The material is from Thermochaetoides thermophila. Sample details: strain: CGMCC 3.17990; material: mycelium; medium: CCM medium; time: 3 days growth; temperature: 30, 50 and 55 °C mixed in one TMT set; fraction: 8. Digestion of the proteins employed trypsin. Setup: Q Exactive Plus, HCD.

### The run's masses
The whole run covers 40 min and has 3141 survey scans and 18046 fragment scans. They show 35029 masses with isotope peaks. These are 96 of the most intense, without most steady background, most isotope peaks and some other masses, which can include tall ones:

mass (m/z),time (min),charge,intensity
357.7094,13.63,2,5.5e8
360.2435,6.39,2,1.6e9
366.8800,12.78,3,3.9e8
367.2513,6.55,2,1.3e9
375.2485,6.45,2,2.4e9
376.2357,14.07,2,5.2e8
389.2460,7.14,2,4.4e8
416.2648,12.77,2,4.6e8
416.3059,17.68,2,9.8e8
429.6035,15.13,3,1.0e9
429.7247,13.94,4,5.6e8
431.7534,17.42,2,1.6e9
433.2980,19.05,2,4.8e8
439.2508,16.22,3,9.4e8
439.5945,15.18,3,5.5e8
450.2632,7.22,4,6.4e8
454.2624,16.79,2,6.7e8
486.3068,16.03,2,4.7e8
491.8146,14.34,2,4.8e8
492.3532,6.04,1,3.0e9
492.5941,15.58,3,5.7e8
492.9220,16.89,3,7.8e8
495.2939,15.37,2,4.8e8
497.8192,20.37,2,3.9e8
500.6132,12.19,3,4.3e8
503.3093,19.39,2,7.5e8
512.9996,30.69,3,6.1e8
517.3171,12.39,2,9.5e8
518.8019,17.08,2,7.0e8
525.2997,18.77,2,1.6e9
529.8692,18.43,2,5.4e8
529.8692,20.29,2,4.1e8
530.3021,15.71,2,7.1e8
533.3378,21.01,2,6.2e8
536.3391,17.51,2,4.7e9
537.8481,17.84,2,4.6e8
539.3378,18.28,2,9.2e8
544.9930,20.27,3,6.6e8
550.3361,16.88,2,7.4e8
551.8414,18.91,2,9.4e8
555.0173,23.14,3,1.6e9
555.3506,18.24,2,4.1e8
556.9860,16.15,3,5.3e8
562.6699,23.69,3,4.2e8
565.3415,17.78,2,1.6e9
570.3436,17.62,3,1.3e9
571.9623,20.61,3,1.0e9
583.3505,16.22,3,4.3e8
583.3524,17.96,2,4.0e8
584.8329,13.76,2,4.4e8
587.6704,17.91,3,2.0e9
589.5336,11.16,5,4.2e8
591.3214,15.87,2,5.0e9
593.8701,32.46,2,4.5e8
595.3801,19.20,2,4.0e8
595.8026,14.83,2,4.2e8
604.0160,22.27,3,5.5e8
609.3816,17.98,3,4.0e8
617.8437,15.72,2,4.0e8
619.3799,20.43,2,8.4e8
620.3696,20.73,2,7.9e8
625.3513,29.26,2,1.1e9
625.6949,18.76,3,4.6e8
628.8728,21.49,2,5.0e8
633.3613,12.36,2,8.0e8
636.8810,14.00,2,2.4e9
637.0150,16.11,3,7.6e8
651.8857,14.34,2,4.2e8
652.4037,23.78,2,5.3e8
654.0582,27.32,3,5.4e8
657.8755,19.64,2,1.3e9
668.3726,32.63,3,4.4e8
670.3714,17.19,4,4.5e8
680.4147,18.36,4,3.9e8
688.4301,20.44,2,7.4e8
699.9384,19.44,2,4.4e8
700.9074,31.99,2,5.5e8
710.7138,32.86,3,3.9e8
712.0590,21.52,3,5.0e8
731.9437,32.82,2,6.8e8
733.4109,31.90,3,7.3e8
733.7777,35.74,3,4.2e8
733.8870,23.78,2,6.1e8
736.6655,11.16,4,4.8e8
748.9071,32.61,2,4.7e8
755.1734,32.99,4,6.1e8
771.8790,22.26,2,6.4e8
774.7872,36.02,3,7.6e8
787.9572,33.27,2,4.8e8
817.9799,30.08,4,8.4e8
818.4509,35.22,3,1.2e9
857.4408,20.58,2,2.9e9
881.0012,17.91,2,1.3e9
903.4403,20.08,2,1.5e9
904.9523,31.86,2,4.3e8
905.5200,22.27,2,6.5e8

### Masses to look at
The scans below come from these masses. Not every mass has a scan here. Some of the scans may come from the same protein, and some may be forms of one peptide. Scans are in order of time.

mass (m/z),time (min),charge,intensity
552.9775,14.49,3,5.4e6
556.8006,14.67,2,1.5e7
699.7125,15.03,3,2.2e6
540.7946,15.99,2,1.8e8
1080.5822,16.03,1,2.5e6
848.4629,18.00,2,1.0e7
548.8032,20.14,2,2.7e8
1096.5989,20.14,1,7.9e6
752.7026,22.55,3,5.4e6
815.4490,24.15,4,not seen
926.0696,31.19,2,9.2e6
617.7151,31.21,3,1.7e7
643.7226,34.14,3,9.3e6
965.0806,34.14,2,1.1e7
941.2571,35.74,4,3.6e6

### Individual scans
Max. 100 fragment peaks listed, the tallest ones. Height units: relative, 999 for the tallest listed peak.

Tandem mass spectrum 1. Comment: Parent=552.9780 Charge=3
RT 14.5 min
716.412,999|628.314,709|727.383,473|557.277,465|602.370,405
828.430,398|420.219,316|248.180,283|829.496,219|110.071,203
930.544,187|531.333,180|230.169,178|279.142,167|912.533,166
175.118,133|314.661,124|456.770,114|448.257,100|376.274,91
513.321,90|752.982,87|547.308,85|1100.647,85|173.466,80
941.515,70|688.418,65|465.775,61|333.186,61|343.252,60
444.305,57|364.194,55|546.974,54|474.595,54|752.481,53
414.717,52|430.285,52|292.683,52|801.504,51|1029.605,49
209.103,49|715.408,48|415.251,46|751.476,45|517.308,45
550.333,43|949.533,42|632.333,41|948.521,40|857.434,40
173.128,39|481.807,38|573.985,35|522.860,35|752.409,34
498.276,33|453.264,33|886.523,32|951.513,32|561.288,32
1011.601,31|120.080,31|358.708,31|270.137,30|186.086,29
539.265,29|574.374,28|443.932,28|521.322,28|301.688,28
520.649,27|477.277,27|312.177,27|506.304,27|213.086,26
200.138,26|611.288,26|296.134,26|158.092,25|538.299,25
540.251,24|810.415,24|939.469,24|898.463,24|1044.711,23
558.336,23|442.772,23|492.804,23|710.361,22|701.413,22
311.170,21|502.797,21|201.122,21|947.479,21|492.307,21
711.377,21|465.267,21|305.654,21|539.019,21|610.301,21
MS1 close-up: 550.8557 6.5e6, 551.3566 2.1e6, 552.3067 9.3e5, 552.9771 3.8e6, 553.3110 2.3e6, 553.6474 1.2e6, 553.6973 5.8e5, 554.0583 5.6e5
Fragment assignments: 175.118 [y1 +R], 333.186 [y3 +AS], 420.219 [y4 +S], 557.277 [y5 +H], 279.142 [y5++], 628.314 [y6 +A], 314.661 [y6++], 727.383 [y7 +V], 364.194 [y7++], 828.430 [y8 +T], 414.717 [y8++], 941.515 [y9 +L], 343.252 [b1 +(+229.16)-I], 430.285 [b2 +S], 531.333 [b3 +T], 602.370 [b4 +A], 716.412 [b5 +N], 829.496 [b6 +L], 930.544 [b7 +T], 1029.605 [b8 +V], 1100.647 [b9 +A], 158.092 [y1-NH3], 539.265 [y5-H2O], 540.251 [y5-NH3], 270.137 [y5-H2O++], 610.301 [y6-H2O], 611.288 [y6-NH3], 305.654 [y6-H2O++], 710.361 [y7-NH3], 810.415 [y8-H2O], 513.321 [b3-H2O], 912.533 [b7-H2O], 1011.601 [b8-H2O], 574.374 [a4], 688.418 [a5], 801.504 [a6], 546.974 [p-H2O+++], 547.308 [p-NH3+++], 173.128 [internal TV-CO], 186.086 [internal AN], 201.122 [internal TV], 209.103 [internal AH], 296.134 [internal AHS], 110.071 [immonium H], 230.169 [cleaved tag]
Assignment: (+229.16)-ISTANLTVAHSASR
Match confidence: 99%
Lower-ranked matches: none
Protein: Inorganic pyrophosphatase (CTHT_0054290, G0SBP3, Chaetomium thermophilum)

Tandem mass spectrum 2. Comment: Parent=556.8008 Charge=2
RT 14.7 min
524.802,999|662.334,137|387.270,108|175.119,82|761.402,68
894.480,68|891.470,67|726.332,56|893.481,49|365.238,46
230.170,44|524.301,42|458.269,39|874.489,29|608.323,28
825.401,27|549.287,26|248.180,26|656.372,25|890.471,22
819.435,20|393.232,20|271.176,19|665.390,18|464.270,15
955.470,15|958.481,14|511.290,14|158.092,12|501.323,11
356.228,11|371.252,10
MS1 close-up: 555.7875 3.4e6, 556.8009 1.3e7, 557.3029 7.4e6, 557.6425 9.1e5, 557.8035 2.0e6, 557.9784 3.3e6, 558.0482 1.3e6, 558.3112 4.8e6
Fragment assignments: 175.119 [y1 +R], 387.270 [y3 +VI], 393.232 [b1 +(+229.16)-Y], 464.270 [b2 +A], 726.332 [b4 +M(+15.99)D], 825.401 [b5 +V], 158.092 [y1-NH3], 271.176 [y2-NH3], 656.372 [y6-CH4SO], 662.334 [b4-CH4SO], 761.402 [b5-CH4SO], 874.489 [b6-CH4SO], 365.238 [a1], 524.802 [p-CH4SO++], 230.170 [cleaved tag]
Assignment: (+229.16)-YAM(+15.99)DVIR
Match confidence: 99%
Lower-ranked matches: none
Protein: Inorganic pyrophosphatase (CTHT_0054290, G0SBP3, Chaetomium thermophilum)

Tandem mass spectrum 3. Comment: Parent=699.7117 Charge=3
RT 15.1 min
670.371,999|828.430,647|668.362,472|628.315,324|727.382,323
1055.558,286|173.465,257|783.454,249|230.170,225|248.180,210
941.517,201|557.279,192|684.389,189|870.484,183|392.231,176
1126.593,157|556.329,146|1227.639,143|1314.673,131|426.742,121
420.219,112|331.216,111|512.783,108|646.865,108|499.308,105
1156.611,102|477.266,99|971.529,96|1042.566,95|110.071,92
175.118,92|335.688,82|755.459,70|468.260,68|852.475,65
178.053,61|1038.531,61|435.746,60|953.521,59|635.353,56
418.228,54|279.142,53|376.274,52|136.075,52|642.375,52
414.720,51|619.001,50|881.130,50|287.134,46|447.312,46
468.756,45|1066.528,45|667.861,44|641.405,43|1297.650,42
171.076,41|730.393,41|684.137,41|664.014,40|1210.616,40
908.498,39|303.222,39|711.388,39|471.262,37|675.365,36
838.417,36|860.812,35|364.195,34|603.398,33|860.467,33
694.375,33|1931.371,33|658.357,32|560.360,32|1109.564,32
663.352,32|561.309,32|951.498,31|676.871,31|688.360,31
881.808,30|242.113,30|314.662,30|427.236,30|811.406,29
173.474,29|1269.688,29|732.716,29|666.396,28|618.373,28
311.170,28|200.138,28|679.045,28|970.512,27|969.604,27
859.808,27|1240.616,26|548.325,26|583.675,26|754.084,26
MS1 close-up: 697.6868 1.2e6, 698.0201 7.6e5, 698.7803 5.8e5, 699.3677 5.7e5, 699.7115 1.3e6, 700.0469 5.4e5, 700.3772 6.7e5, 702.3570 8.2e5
Compared with scan 1, the neutral mass is about 440.20 Da heavier. Recurring here: that scan's y5++, y6, y6++, y7, y7++, y8, y8++ and y9. Moved by the same mass: scan 1's b1 to 783.454 (b6 here), b2 to 870.484 (b7 here), b3 to 971.529 (b8 here), b4 to 1042.566 (b9 here), b5 to 1156.611 (b10 here).
Fragment assignments: 175.118 [y1 +R], 420.219 [y4 +SAS], 557.279 [y5 +H], 279.142 [y5++], 628.315 [y6 +A], 314.662 [y6++], 727.382 [y7 +V], 364.195 [y7++], 828.430 [y8 +T], 414.720 [y8++], 941.517 [y9 +L], 471.262 [y9++], 1055.558 [y10 +N], 1126.593 [y11 +A], 1227.639 [y12 +T], 1314.673 [y13 +S], 331.216 [b1 +(+229.16)-T], 499.308 [b3 +PA], 556.329 [b4 +G], 670.371 [b5 +N], 783.454 [b6 +I], 870.484 [b7 +S], 971.529 [b8 +T], 1042.566 [b9 +A], 1156.611 [b10 +N], 1269.688 [b11 +L], 811.406 [y8-NH3], 1038.531 [y10-NH3], 1109.564 [y11-NH3], 1210.616 [y12-NH3], 1297.650 [y13-NH3], 852.475 [b7-H2O], 953.521 [b8-H2O], 303.222 [a1], 642.375 [a5], 755.459 [a6], 287.134 [internal TAN], 110.071 [immonium H], 230.170 [cleaved tag]
Assignment: (+229.16)-TPAGNISTANLTVAHSASR
Match confidence: 99%
Lower-ranked matches: none
Protein: Inorganic pyrophosphatase (CTHT_0054290, G0SBP3, Chaetomium thermophilum)

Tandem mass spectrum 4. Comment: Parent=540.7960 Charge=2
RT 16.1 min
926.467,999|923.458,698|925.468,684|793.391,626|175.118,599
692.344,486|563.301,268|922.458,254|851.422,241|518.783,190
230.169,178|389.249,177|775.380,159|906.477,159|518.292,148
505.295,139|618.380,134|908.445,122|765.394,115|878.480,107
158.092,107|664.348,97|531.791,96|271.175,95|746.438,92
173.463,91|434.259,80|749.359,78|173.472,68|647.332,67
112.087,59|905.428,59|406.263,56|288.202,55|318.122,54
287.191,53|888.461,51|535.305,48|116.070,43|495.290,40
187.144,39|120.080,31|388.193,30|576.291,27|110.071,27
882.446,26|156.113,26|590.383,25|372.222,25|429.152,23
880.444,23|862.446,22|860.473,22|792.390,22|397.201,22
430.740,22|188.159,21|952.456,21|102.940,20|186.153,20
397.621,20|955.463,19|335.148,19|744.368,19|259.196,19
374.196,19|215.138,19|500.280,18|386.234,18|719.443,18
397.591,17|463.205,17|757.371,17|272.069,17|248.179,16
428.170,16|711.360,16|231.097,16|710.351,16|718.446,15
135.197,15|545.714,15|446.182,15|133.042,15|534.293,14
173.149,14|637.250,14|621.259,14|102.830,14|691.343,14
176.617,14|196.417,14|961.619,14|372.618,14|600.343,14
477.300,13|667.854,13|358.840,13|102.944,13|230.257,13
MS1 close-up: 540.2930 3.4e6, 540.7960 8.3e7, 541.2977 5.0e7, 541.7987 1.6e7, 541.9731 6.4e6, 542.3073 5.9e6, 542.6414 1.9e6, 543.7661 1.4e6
Fragment assignments: 175.118 [y1 +R], 288.202 [y2 +I], 389.249 [y3 +T], 518.292 [y4 +E], 647.332 [y5 +E], 287.191 [b1 +(+229.16)-G], 434.259 [b2 +F], 563.301 [b3 +E], 692.344 [b4 +E], 793.391 [b5 +T], 906.477 [b6 +I], 158.092 [y1-NH3], 271.175 [y2-NH3], 372.222 [y3-NH3], 500.280 [y4-H2O], 775.380 [b5-H2O], 888.461 [b6-H2O], 259.196 [a1], 406.263 [a2], 535.305 [a3], 664.348 [a4], 765.394 [a5], 878.480 [a6], 531.791 [p-H2O++], 112.087 [immonium R-NH3], 120.080 [immonium F], 230.169 [cleaved tag]
Assignment: (+229.16)-GFEETIR
Match confidence: 90%
Lower-ranked matches: none
Protein: Eukaryotic translation initiation factor 3 subunit K (CTHT_0019100, G0S2Z7, Chaetomium thermophilum)

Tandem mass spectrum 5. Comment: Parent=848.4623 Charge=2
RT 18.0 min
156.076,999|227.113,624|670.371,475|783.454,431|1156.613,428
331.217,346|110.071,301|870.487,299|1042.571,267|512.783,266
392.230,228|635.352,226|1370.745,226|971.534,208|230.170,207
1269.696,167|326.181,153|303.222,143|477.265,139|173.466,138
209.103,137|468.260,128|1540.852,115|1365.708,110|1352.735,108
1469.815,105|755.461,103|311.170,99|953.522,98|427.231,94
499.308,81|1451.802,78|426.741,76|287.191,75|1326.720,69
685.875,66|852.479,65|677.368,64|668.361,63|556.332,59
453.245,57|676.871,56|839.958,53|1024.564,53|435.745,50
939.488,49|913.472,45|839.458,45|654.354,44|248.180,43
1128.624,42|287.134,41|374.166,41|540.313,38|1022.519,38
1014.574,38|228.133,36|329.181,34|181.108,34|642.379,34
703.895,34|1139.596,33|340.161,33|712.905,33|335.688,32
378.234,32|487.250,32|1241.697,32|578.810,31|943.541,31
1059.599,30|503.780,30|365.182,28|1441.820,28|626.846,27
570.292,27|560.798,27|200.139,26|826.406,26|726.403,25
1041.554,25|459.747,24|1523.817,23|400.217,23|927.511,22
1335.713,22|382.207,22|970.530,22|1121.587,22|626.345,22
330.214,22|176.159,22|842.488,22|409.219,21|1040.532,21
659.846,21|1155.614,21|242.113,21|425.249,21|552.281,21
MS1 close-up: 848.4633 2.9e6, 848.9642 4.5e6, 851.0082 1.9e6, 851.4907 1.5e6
Against scan 3, the neutral mass is about 401.20 Da lighter. The peaks in common include scan 3's b4, b5, b6, b7, b8, b9, b10 and b11. Moved by the same mass: scan 3's y5 to 156.076 (y1 here), y6 to 227.113 (y2 here), y7 to 326.181 (y3 here), y8 to 427.231 (y4 here), y9 to 540.313 (y5 here).
Fragment assignments: 156.076 [y1 +H], 227.113 [y2 +A], 326.181 [y3 +V], 427.231 [y4 +T], 540.313 [y5 +L], 654.354 [y6 +N], 913.472 [y9 +STA], 1365.708 [y14], 331.217 [b1 +(+229.16)-T], 499.308 [b3 +PA], 556.332 [b4 +G], 670.371 [b5 +N], 783.454 [b6 +I], 870.487 [b7 +S], 971.534 [b8 +T], 1042.571 [b9 +A], 1156.613 [b10 +N], 1269.696 [b11 +L], 1370.745 [b12 +T], 1469.815 [b13 +V], 1540.852 [b14 +A], 209.103 [y2-H2O], 409.219 [y4-H2O], 852.479 [b7-H2O], 953.522 [b8-H2O], 1024.564 [b9-H2O], 1139.596 [b10-NH3], 1352.735 [b12-H2O], 1451.802 [b13-H2O], 1523.817 [b14-NH3], 303.222 [a1], 642.379 [a5], 755.461 [a6], 842.488 [a7], 943.541 [a8], 1014.574 [a9], 1128.624 [a10], 1241.697 [a11], 1441.820 [a13], 839.458 [p-H2O++], 839.958 [p-NH3++], 200.139 [internal NI-CO], 228.133 [internal NI], 287.134 [internal TAN], 311.170 [internal NLT-H2O], 329.181 [internal NLT], 340.161 [internal PAGN], 374.166 [internal STAN], 400.217 [internal TANL], 453.245 [internal PAGNI], 110.071 [immonium H], 230.170 [cleaved tag]
Assignment: (+229.16)-TPAGNISTANLTVAH
Match confidence: 99%
Lower-ranked matches: none
Protein: Inorganic pyrophosphatase (CTHT_0054290, G0SBP3, Chaetomium thermophilum)

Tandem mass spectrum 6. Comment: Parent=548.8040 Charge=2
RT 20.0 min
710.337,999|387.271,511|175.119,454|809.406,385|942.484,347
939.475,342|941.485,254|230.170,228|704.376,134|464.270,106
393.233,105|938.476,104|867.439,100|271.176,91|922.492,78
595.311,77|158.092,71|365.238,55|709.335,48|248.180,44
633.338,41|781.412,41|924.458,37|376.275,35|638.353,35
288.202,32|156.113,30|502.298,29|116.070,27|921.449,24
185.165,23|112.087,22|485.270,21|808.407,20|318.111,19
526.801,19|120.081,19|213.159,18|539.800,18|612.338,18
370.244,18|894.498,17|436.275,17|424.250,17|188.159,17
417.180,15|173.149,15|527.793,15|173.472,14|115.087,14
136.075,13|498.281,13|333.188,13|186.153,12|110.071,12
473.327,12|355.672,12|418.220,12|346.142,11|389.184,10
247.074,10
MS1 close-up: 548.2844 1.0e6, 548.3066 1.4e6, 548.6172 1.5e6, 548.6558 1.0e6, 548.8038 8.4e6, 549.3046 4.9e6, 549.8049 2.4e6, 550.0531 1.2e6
Compared with scan 2, this peptide measures about 15.99 Da lighter. Recurring here: that scan's b1, b2, y1 and y3. Moved by the same mass: scan 2's b4 to 710.337, b5 to 809.406.
Fragment assignments: 175.119 [y1 +R], 288.202 [y2 +I], 387.271 [y3 +V], 502.298 [y4 +D], 633.338 [y5 +M], 704.376 [y6 +A], 393.233 [b1 +(+229.16)-Y], 464.270 [b2 +A], 595.311 [b3 +M], 710.337 [b4 +D], 809.406 [b5 +V], 922.492 [b6 +I], 158.092 [y1-NH3], 271.176 [y2-NH3], 370.244 [y3-NH3], 485.270 [y4-NH3], 365.238 [a1], 436.275 [a2], 781.412 [a5], 894.498 [a6], 539.800 [p-H2O++], 185.165 [internal VI-CO], 213.159 [internal VI], 247.074 [internal MD], 318.111 [internal AMD], 346.142 [internal MDV], 417.180 [internal AMDV], 112.087 [immonium R-NH3], 136.075 [immonium Y], 230.170 [cleaved tag]
Assignment: (+229.16)-YAMDVIR
Match confidence: 99%
Lower-ranked matches: none
Protein: Inorganic pyrophosphatase (CTHT_0054290, G0SBP3, Chaetomium thermophilum)

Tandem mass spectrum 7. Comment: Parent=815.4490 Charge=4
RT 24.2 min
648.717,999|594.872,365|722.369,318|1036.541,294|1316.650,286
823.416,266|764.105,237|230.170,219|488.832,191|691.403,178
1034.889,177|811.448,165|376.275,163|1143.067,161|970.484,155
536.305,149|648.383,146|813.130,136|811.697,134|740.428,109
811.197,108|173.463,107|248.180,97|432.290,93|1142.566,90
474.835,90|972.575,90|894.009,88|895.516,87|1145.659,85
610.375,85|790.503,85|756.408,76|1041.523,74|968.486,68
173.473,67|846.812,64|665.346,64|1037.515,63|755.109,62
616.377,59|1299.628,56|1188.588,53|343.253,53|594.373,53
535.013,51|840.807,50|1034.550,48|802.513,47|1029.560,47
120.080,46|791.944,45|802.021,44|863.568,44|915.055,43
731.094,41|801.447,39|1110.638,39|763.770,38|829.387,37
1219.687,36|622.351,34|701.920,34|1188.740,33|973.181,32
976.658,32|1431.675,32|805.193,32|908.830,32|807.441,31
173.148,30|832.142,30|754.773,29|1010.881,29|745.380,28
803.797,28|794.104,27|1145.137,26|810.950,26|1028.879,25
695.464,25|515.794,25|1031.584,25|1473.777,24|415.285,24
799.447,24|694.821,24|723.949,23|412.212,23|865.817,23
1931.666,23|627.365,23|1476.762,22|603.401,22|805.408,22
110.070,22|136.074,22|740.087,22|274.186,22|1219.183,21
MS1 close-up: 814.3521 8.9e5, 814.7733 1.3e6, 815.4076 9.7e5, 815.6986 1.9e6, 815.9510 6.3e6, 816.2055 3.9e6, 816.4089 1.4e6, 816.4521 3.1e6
Fragment assignments: 376.275 [y1 +K(+229.16)], 536.305 [y2 +C(+57.02)], 665.346 [y3 +E], 722.369 [y4 +G], 823.416 [y5 +T], 412.212 [y5++], 970.484 [y6 +F], 1041.523 [y7 +A], 1188.588 [y8 +F], 1316.650 [y9 +Q], 343.253 [b1 +(+229.16)-I], 863.568 [b3 +YK(+229.16)], 432.290 [b3++], 976.658 [b4 +I], 488.832 [b4++], 1188.740 [b6 +PD], 594.872 [b6++], 535.013 [b8+++ +GK(+229.16)], 915.055 [b10++ +PE], 610.375 [b10+++], 648.383 [b11+++ +N], 763.770 [b14+++ +QFA], 805.408 [y5-H2O], 1299.628 [y9-NH3], 810.950 [p-H2O++++], 811.197 [p-NH3++++], 627.365 [internal PDGK(+229.16)], 120.080 [immonium F], 136.074 [immonium Y], 230.170 [cleaved tag], 811.448 [p-NH3++++ M+1], 811.697 [p-NH3++++ M+2]
Assignment: (+229.16)-IYK(+229.16)IPDGK(+229.16)PENQFAFTGEC(+57.02)K(+229.16)
Match confidence: 90%
Lower-ranked matches: none
Protein: Inorganic pyrophosphatase (CTHT_0054290, G0SBP3, Chaetomium thermophilum)

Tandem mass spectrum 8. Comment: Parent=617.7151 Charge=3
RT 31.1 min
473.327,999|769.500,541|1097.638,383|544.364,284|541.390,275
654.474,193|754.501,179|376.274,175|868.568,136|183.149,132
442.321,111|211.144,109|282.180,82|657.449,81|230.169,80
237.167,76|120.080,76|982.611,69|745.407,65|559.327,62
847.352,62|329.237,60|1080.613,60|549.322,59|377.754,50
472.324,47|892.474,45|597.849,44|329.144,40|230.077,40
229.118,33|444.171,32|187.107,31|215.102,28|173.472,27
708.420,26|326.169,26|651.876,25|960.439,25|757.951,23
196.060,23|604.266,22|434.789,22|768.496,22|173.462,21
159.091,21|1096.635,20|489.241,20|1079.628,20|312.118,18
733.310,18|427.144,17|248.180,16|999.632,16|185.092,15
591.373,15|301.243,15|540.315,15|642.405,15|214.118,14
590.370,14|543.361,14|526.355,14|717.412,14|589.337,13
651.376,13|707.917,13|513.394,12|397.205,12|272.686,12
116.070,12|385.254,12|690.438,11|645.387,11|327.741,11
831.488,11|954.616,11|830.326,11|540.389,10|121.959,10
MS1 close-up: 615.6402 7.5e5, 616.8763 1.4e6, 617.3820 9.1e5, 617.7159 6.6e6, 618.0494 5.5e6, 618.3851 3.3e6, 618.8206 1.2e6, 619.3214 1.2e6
Fragment assignments: 376.274 [y1 +K(+229.16)], 473.327 [y2 +P], 237.167 [y2++], 544.364 [y3 +A], 272.686 [y3++], 657.449 [y4 +L], 754.501 [y5 +P], 377.754 [y5++], 329.237 [b1 +(+229.16)-V], 442.321 [b2 +I], 541.390 [b3 +V], 654.474 [b4 +I], 769.500 [b5 +D], 868.568 [b6 +V], 982.611 [b7 +N], 1097.638 [b8 +D], 526.355 [y3-H2O], 1079.628 [b8-H2O], 1080.613 [b8-NH3], 301.243 [a1], 513.394 [a3], 954.616 [a7], 183.149 [internal PL-CO], 187.107 [internal DV-CO], 211.144 [internal PL], 214.118 [internal VN], 215.102 [internal DV], 229.118 [internal ID], 230.077 [internal ND], 282.180 [internal PLA], 326.169 [internal DPL], 329.144 [internal DVN], 397.205 [internal DPLA], 444.171 [internal DVND], 230.169 [cleaved tag]
Assignment: (+229.16)-VIVIDVNDPLAPK(+229.16)
Match confidence: 99%
Lower-ranked matches: none
Protein: Inorganic pyrophosphatase (CTHT_0054290, G0SBP3, Chaetomium thermophilum)

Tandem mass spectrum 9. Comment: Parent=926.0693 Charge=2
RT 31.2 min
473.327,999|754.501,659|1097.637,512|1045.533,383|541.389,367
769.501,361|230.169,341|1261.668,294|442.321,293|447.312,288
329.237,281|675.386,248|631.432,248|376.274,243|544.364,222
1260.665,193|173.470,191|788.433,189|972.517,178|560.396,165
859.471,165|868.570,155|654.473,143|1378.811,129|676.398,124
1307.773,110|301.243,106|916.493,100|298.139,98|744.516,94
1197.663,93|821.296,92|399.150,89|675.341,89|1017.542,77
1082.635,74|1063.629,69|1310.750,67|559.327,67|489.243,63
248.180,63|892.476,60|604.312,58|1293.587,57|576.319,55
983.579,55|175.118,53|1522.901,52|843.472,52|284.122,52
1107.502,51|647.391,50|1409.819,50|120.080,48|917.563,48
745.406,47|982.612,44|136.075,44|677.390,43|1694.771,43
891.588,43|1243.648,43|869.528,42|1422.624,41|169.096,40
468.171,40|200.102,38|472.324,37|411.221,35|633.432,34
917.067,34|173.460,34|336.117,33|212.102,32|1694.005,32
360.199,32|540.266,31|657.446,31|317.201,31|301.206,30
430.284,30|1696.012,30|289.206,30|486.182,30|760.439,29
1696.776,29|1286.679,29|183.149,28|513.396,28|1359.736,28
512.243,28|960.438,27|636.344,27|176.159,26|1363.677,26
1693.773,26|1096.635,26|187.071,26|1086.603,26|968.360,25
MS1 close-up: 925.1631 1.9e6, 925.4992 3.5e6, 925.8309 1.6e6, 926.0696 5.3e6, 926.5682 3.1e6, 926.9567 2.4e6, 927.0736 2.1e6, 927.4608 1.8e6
The same neutral mass as scan 8, in a different charge state and at about the same time. The peaks in common include scan 8's b6, b7, b8, y1, y2, y3, y4 and y5.
Fragment assignments: 376.274 [y1 +K(+229.16)], 473.327 [y2 +P], 544.364 [y3 +A], 657.446 [y4 +L], 754.501 [y5 +P], 869.528 [y6 +D], 1082.635 [y8 +VN], 1197.663 [y9 +D], 1310.750 [y10 +I], 1409.819 [y11 +V], 1522.901 [y12 +I], 329.237 [b1 +(+229.16)-V], 442.321 [b2 +I], 541.389 [b3 +V], 654.473 [b4 +I], 769.501 [b5 +D], 868.570 [b6 +V], 982.612 [b7 +N], 1097.637 [b8 +D], 1307.773 [b10 +PL], 1378.811 [b11 +A], 301.243 [a1], 513.396 [a3], 917.067 [p-H2O++], 917.563 [p-NH3++], 169.096 [internal AP], 230.169 [cleaved tag]
Assignment: (+229.16)-VIVIDVNDPLAPK(+229.16)
Match confidence: 99%
Lower-ranked matches: none
Protein: Inorganic pyrophosphatase (CTHT_0054290, G0SBP3, Chaetomium thermophilum)

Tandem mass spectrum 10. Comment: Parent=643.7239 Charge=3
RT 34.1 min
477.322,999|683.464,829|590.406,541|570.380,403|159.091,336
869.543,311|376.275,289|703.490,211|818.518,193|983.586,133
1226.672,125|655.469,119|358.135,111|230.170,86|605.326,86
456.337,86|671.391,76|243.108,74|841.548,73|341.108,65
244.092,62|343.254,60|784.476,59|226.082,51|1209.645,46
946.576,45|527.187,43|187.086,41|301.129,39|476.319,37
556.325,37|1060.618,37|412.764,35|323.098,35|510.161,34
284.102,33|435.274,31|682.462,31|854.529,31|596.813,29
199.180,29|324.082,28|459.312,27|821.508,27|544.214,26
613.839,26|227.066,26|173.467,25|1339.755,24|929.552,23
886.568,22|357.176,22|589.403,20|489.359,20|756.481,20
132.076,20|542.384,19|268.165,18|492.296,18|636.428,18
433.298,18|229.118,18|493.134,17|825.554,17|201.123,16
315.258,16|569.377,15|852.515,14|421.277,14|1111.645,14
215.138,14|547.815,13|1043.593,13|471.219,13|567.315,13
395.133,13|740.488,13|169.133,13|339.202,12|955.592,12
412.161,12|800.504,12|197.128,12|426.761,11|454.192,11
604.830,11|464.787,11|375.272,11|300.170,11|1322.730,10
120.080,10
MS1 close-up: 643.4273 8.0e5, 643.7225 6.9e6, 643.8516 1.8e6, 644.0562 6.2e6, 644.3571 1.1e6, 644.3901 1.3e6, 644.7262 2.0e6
Fragment assignments: 376.275 [y1 +K(+229.16)], 477.322 [y2 +T], 590.406 [y3 +I], 703.490 [y4 +L], 818.518 [y5 +D], 946.576 [y6 +Q], 1060.618 [y7 +N], 343.254 [b1 +(+229.16)-L], 456.337 [b2 +L], 570.380 [b3 +N], 683.464 [b4 +L], 869.543 [b5 +W], 983.586 [b6 +N], 1111.645 [b7 +Q], 1226.672 [b8 +D], 1339.755 [b9 +L], 459.312 [y2-H2O], 800.504 [y5-H2O], 929.552 [y6-NH3], 464.787 [y6-H2O++], 1043.593 [y7-NH3], 671.391 [y9-H2O++], 852.515 [b5-NH3], 1209.645 [b8-NH3], 1322.730 [b9-NH3], 315.258 [a1], 542.384 [a3], 655.469 [a4], 841.548 [a5], 955.592 [a6], 197.128 [internal IT-H2O], 201.123 [internal DL-CO], 215.138 [internal IT], 229.118 [internal DL], 243.108 [internal NQ], 244.092 [internal QD], 300.170 [internal LW], 301.129 [internal WN], 357.176 [internal QDL], 358.135 [internal NQD], 471.219 [internal NQDL], 544.214 [internal WNQD], 159.091 [immonium W], 230.170 [cleaved tag]
Assignment: (+229.16)-LLNLWNQDLITK(+229.16)
Match confidence: 99%
Lower-ranked matches: none
Protein: Putative paired amphipathic helix protein (CTHT_0054930, G0SBV5, Chaetomium thermophilum)

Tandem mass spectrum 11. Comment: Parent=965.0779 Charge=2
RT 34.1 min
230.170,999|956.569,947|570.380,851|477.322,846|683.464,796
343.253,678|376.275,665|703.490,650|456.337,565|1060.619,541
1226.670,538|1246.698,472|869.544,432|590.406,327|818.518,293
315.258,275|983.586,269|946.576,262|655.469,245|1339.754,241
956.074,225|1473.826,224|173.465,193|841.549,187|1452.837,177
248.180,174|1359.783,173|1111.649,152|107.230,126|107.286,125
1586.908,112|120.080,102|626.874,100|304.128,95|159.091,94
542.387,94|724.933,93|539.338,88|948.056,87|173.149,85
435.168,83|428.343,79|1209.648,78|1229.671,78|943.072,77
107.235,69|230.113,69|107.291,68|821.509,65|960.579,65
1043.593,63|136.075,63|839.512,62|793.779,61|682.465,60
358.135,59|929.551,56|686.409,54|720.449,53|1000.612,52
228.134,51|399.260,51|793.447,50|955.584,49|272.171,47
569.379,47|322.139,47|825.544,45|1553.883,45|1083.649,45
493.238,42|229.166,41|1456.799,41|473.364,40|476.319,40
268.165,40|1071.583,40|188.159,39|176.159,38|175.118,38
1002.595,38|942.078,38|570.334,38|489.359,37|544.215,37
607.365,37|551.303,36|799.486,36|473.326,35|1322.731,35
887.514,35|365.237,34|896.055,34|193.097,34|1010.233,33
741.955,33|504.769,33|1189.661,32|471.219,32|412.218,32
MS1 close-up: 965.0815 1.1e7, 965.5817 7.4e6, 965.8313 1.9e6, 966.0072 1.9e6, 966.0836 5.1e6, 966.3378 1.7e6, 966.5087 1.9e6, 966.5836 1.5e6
The same neutral mass as scan 10, in a different charge state and at about the same time. Recurring here: scan 10's b9, y1, y2, y3, y4, y5, y6 and y7.
Fragment assignments: 376.275 [y1 +K(+229.16)], 477.322 [y2 +T], 590.406 [y3 +I], 703.490 [y4 +L], 818.518 [y5 +D], 946.576 [y6 +Q], 1060.619 [y7 +N], 1246.698 [y8 +W], 1359.783 [y9 +L], 1473.826 [y10 +N], 1586.908 [y11 +L], 343.253 [b1 +(+229.16)-L], 456.337 [b2 +L], 570.380 [b3 +N], 683.464 [b4 +L], 869.544 [b5 +W], 983.586 [b6 +N], 1111.649 [b7 +Q], 1226.670 [b8 +D], 1339.754 [b9 +L], 1452.837 [b10 +I], 1553.883 [b11 +T], 929.551 [y6-NH3], 1043.593 [y7-NH3], 1229.671 [y8-NH3], 1456.799 [y10-NH3], 1209.648 [b8-NH3], 1322.731 [b9-NH3], 315.258 [a1], 428.343 [a2], 542.387 [a3], 655.469 [a4], 841.549 [a5], 1083.649 [a7], 956.074 [p-H2O++], 956.569 [p-NH3++], 228.134 [internal LN], 358.135 [internal NQD], 471.219 [internal NQDL], 544.215 [internal WNQD], 159.091 [immonium W], 230.170 [cleaved tag]
Assignment: (+229.16)-LLNLWNQDLITK(+229.16)
Match confidence: 99%
Lower-ranked matches: none
Protein: Putative paired amphipathic helix protein (CTHT_0054930, G0SBV5, Chaetomium thermophilum)

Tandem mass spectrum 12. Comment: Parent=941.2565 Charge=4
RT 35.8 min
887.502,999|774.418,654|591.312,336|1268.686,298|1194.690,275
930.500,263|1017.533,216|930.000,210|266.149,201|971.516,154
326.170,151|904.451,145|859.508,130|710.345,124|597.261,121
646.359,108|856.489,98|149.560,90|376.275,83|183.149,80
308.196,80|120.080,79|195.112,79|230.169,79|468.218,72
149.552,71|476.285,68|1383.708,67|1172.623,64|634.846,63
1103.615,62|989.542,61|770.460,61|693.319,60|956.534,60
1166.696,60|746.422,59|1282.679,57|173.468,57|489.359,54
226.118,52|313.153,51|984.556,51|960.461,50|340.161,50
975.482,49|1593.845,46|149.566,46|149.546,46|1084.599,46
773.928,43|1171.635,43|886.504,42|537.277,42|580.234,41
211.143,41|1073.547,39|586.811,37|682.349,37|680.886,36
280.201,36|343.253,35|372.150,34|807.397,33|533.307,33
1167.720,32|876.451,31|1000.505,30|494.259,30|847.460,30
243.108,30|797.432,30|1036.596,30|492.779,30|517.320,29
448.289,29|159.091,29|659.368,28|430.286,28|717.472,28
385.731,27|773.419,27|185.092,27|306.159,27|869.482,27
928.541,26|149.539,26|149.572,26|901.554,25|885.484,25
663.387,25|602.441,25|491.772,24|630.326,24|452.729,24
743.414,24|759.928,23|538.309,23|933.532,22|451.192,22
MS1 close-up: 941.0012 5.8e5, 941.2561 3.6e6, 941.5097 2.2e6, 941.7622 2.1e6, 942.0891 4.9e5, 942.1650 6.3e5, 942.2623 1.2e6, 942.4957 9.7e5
Fragment assignments: 313.153 [y2 +FF], 856.489 [y4 +K(+229.16)W], 971.516 [y5 +D], 1084.599 [y6 +I], 1171.635 [y7 +S], 1268.686 [y8 +P], 634.846 [y8++], 1383.708 [y9 +D], 1593.845 [y11 +PI], 797.432 [y11++], 930.000 [y14++ +PPA], 343.253 [b1 +(+229.16)-I], 430.286 [b2 +S], 517.320 [b3 +S], 646.359 [b4 +E], 774.418 [b5 +Q], 887.502 [b6 +L], 984.556 [b7 +P], 1194.690 [b9 +PL], 869.482 [b6-H2O], 746.422 [a5], 859.508 [a6], 1166.696 [a9], 183.149 [internal LP-CO], 185.092 [internal PS], 195.112 [internal PP], 211.143 [internal LP], 226.118 [internal PQ], 243.108 [internal QN], 266.149 [internal PPA], 308.196 [internal LPP], 326.170 [internal PID], 340.161 [internal PQN], 372.150 [internal NQE], 468.218 [internal PQNQ], 476.285 [internal PPAPI], 494.259 [internal PAPID], 533.307 [internal PPLPQ], 591.312 [internal PPAPID], 597.261 [internal PQNQE], 659.368 [internal DK(+229.16)W], 710.345 [internal PQNQEL], 770.460 [internal PSIDK(+229.16)], 956.534 [internal PSIDK(+229.16)W], 120.080 [immonium F], 159.091 [immonium W], 230.169 [cleaved tag], 930.500 [y14++ M+1]
Assignment: (+229.16)-ISSEQLPPLPQNQELPPAPIDPSIDK(+229.16)WFF
Match confidence: 99%
Lower-ranked matches: none
Protein: Inorganic pyrophosphatase (CTHT_0054290, G0SBP3, Chaetomium thermophilum)

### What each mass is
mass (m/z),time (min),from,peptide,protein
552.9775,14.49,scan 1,(+229.16)-ISTANLTVAHSASR,Inorganic pyrophosphatase (G0SBP3)
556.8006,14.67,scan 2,(+229.16)-YAM(+15.99)DVIR,Inorganic pyrophosphatase (G0SBP3)
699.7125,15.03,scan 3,(+229.16)-TPAGNISTANLTVAHSASR,Inorganic pyrophosphatase (G0SBP3)
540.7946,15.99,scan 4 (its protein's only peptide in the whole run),(+229.16)-GFEETIR,Eukaryotic translation initiation factor 3 subunit K (G0S2Z7) (rests on one peptide)
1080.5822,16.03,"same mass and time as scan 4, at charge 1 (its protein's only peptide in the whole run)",(+229.16)-GFEETIR,Eukaryotic translation initiation factor 3 subunit K (G0S2Z7) (rests on one peptide)
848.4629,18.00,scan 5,(+229.16)-TPAGNISTANLTVAH,Inorganic pyrophosphatase (G0SBP3)
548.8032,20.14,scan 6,(+229.16)-YAMDVIR,Inorganic pyrophosphatase (G0SBP3)
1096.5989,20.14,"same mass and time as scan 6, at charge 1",(+229.16)-YAMDVIR,Inorganic pyrophosphatase (G0SBP3)
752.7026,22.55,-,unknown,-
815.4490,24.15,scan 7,(+229.16)-IYK(+229.16)IPDGK(+229.16)PENQFAFTGEC(+57.02)K(+229.16),Inorganic pyrophosphatase (G0SBP3)
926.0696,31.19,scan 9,(+229.16)-VIVIDVNDPLAPK(+229.16),Inorganic pyrophosphatase (G0SBP3)
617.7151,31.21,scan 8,(+229.16)-VIVIDVNDPLAPK(+229.16),Inorganic pyrophosphatase (G0SBP3)
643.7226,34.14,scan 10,(+229.16)-LLNLWNQDLITK(+229.16),Putative paired amphipathic helix protein (G0SBV5)
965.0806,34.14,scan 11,(+229.16)-LLNLWNQDLITK(+229.16),Putative paired amphipathic helix protein (G0SBV5)
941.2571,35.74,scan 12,(+229.16)-ISSEQLPPLPQNQELPPAPIDPSIDK(+229.16)WFF,Inorganic pyrophosphatase (G0SBP3)

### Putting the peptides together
- Scans 1, 2, 3, 5, 6, 7, 8, 9 and 12: 7 peptides of Inorganic pyrophosphatase (CTHT_0054290, G0SBP3, Chaetomium thermophilum). These scans cover residues 254-266, 290-309, 313-319 and 333-380 of its 386 residues.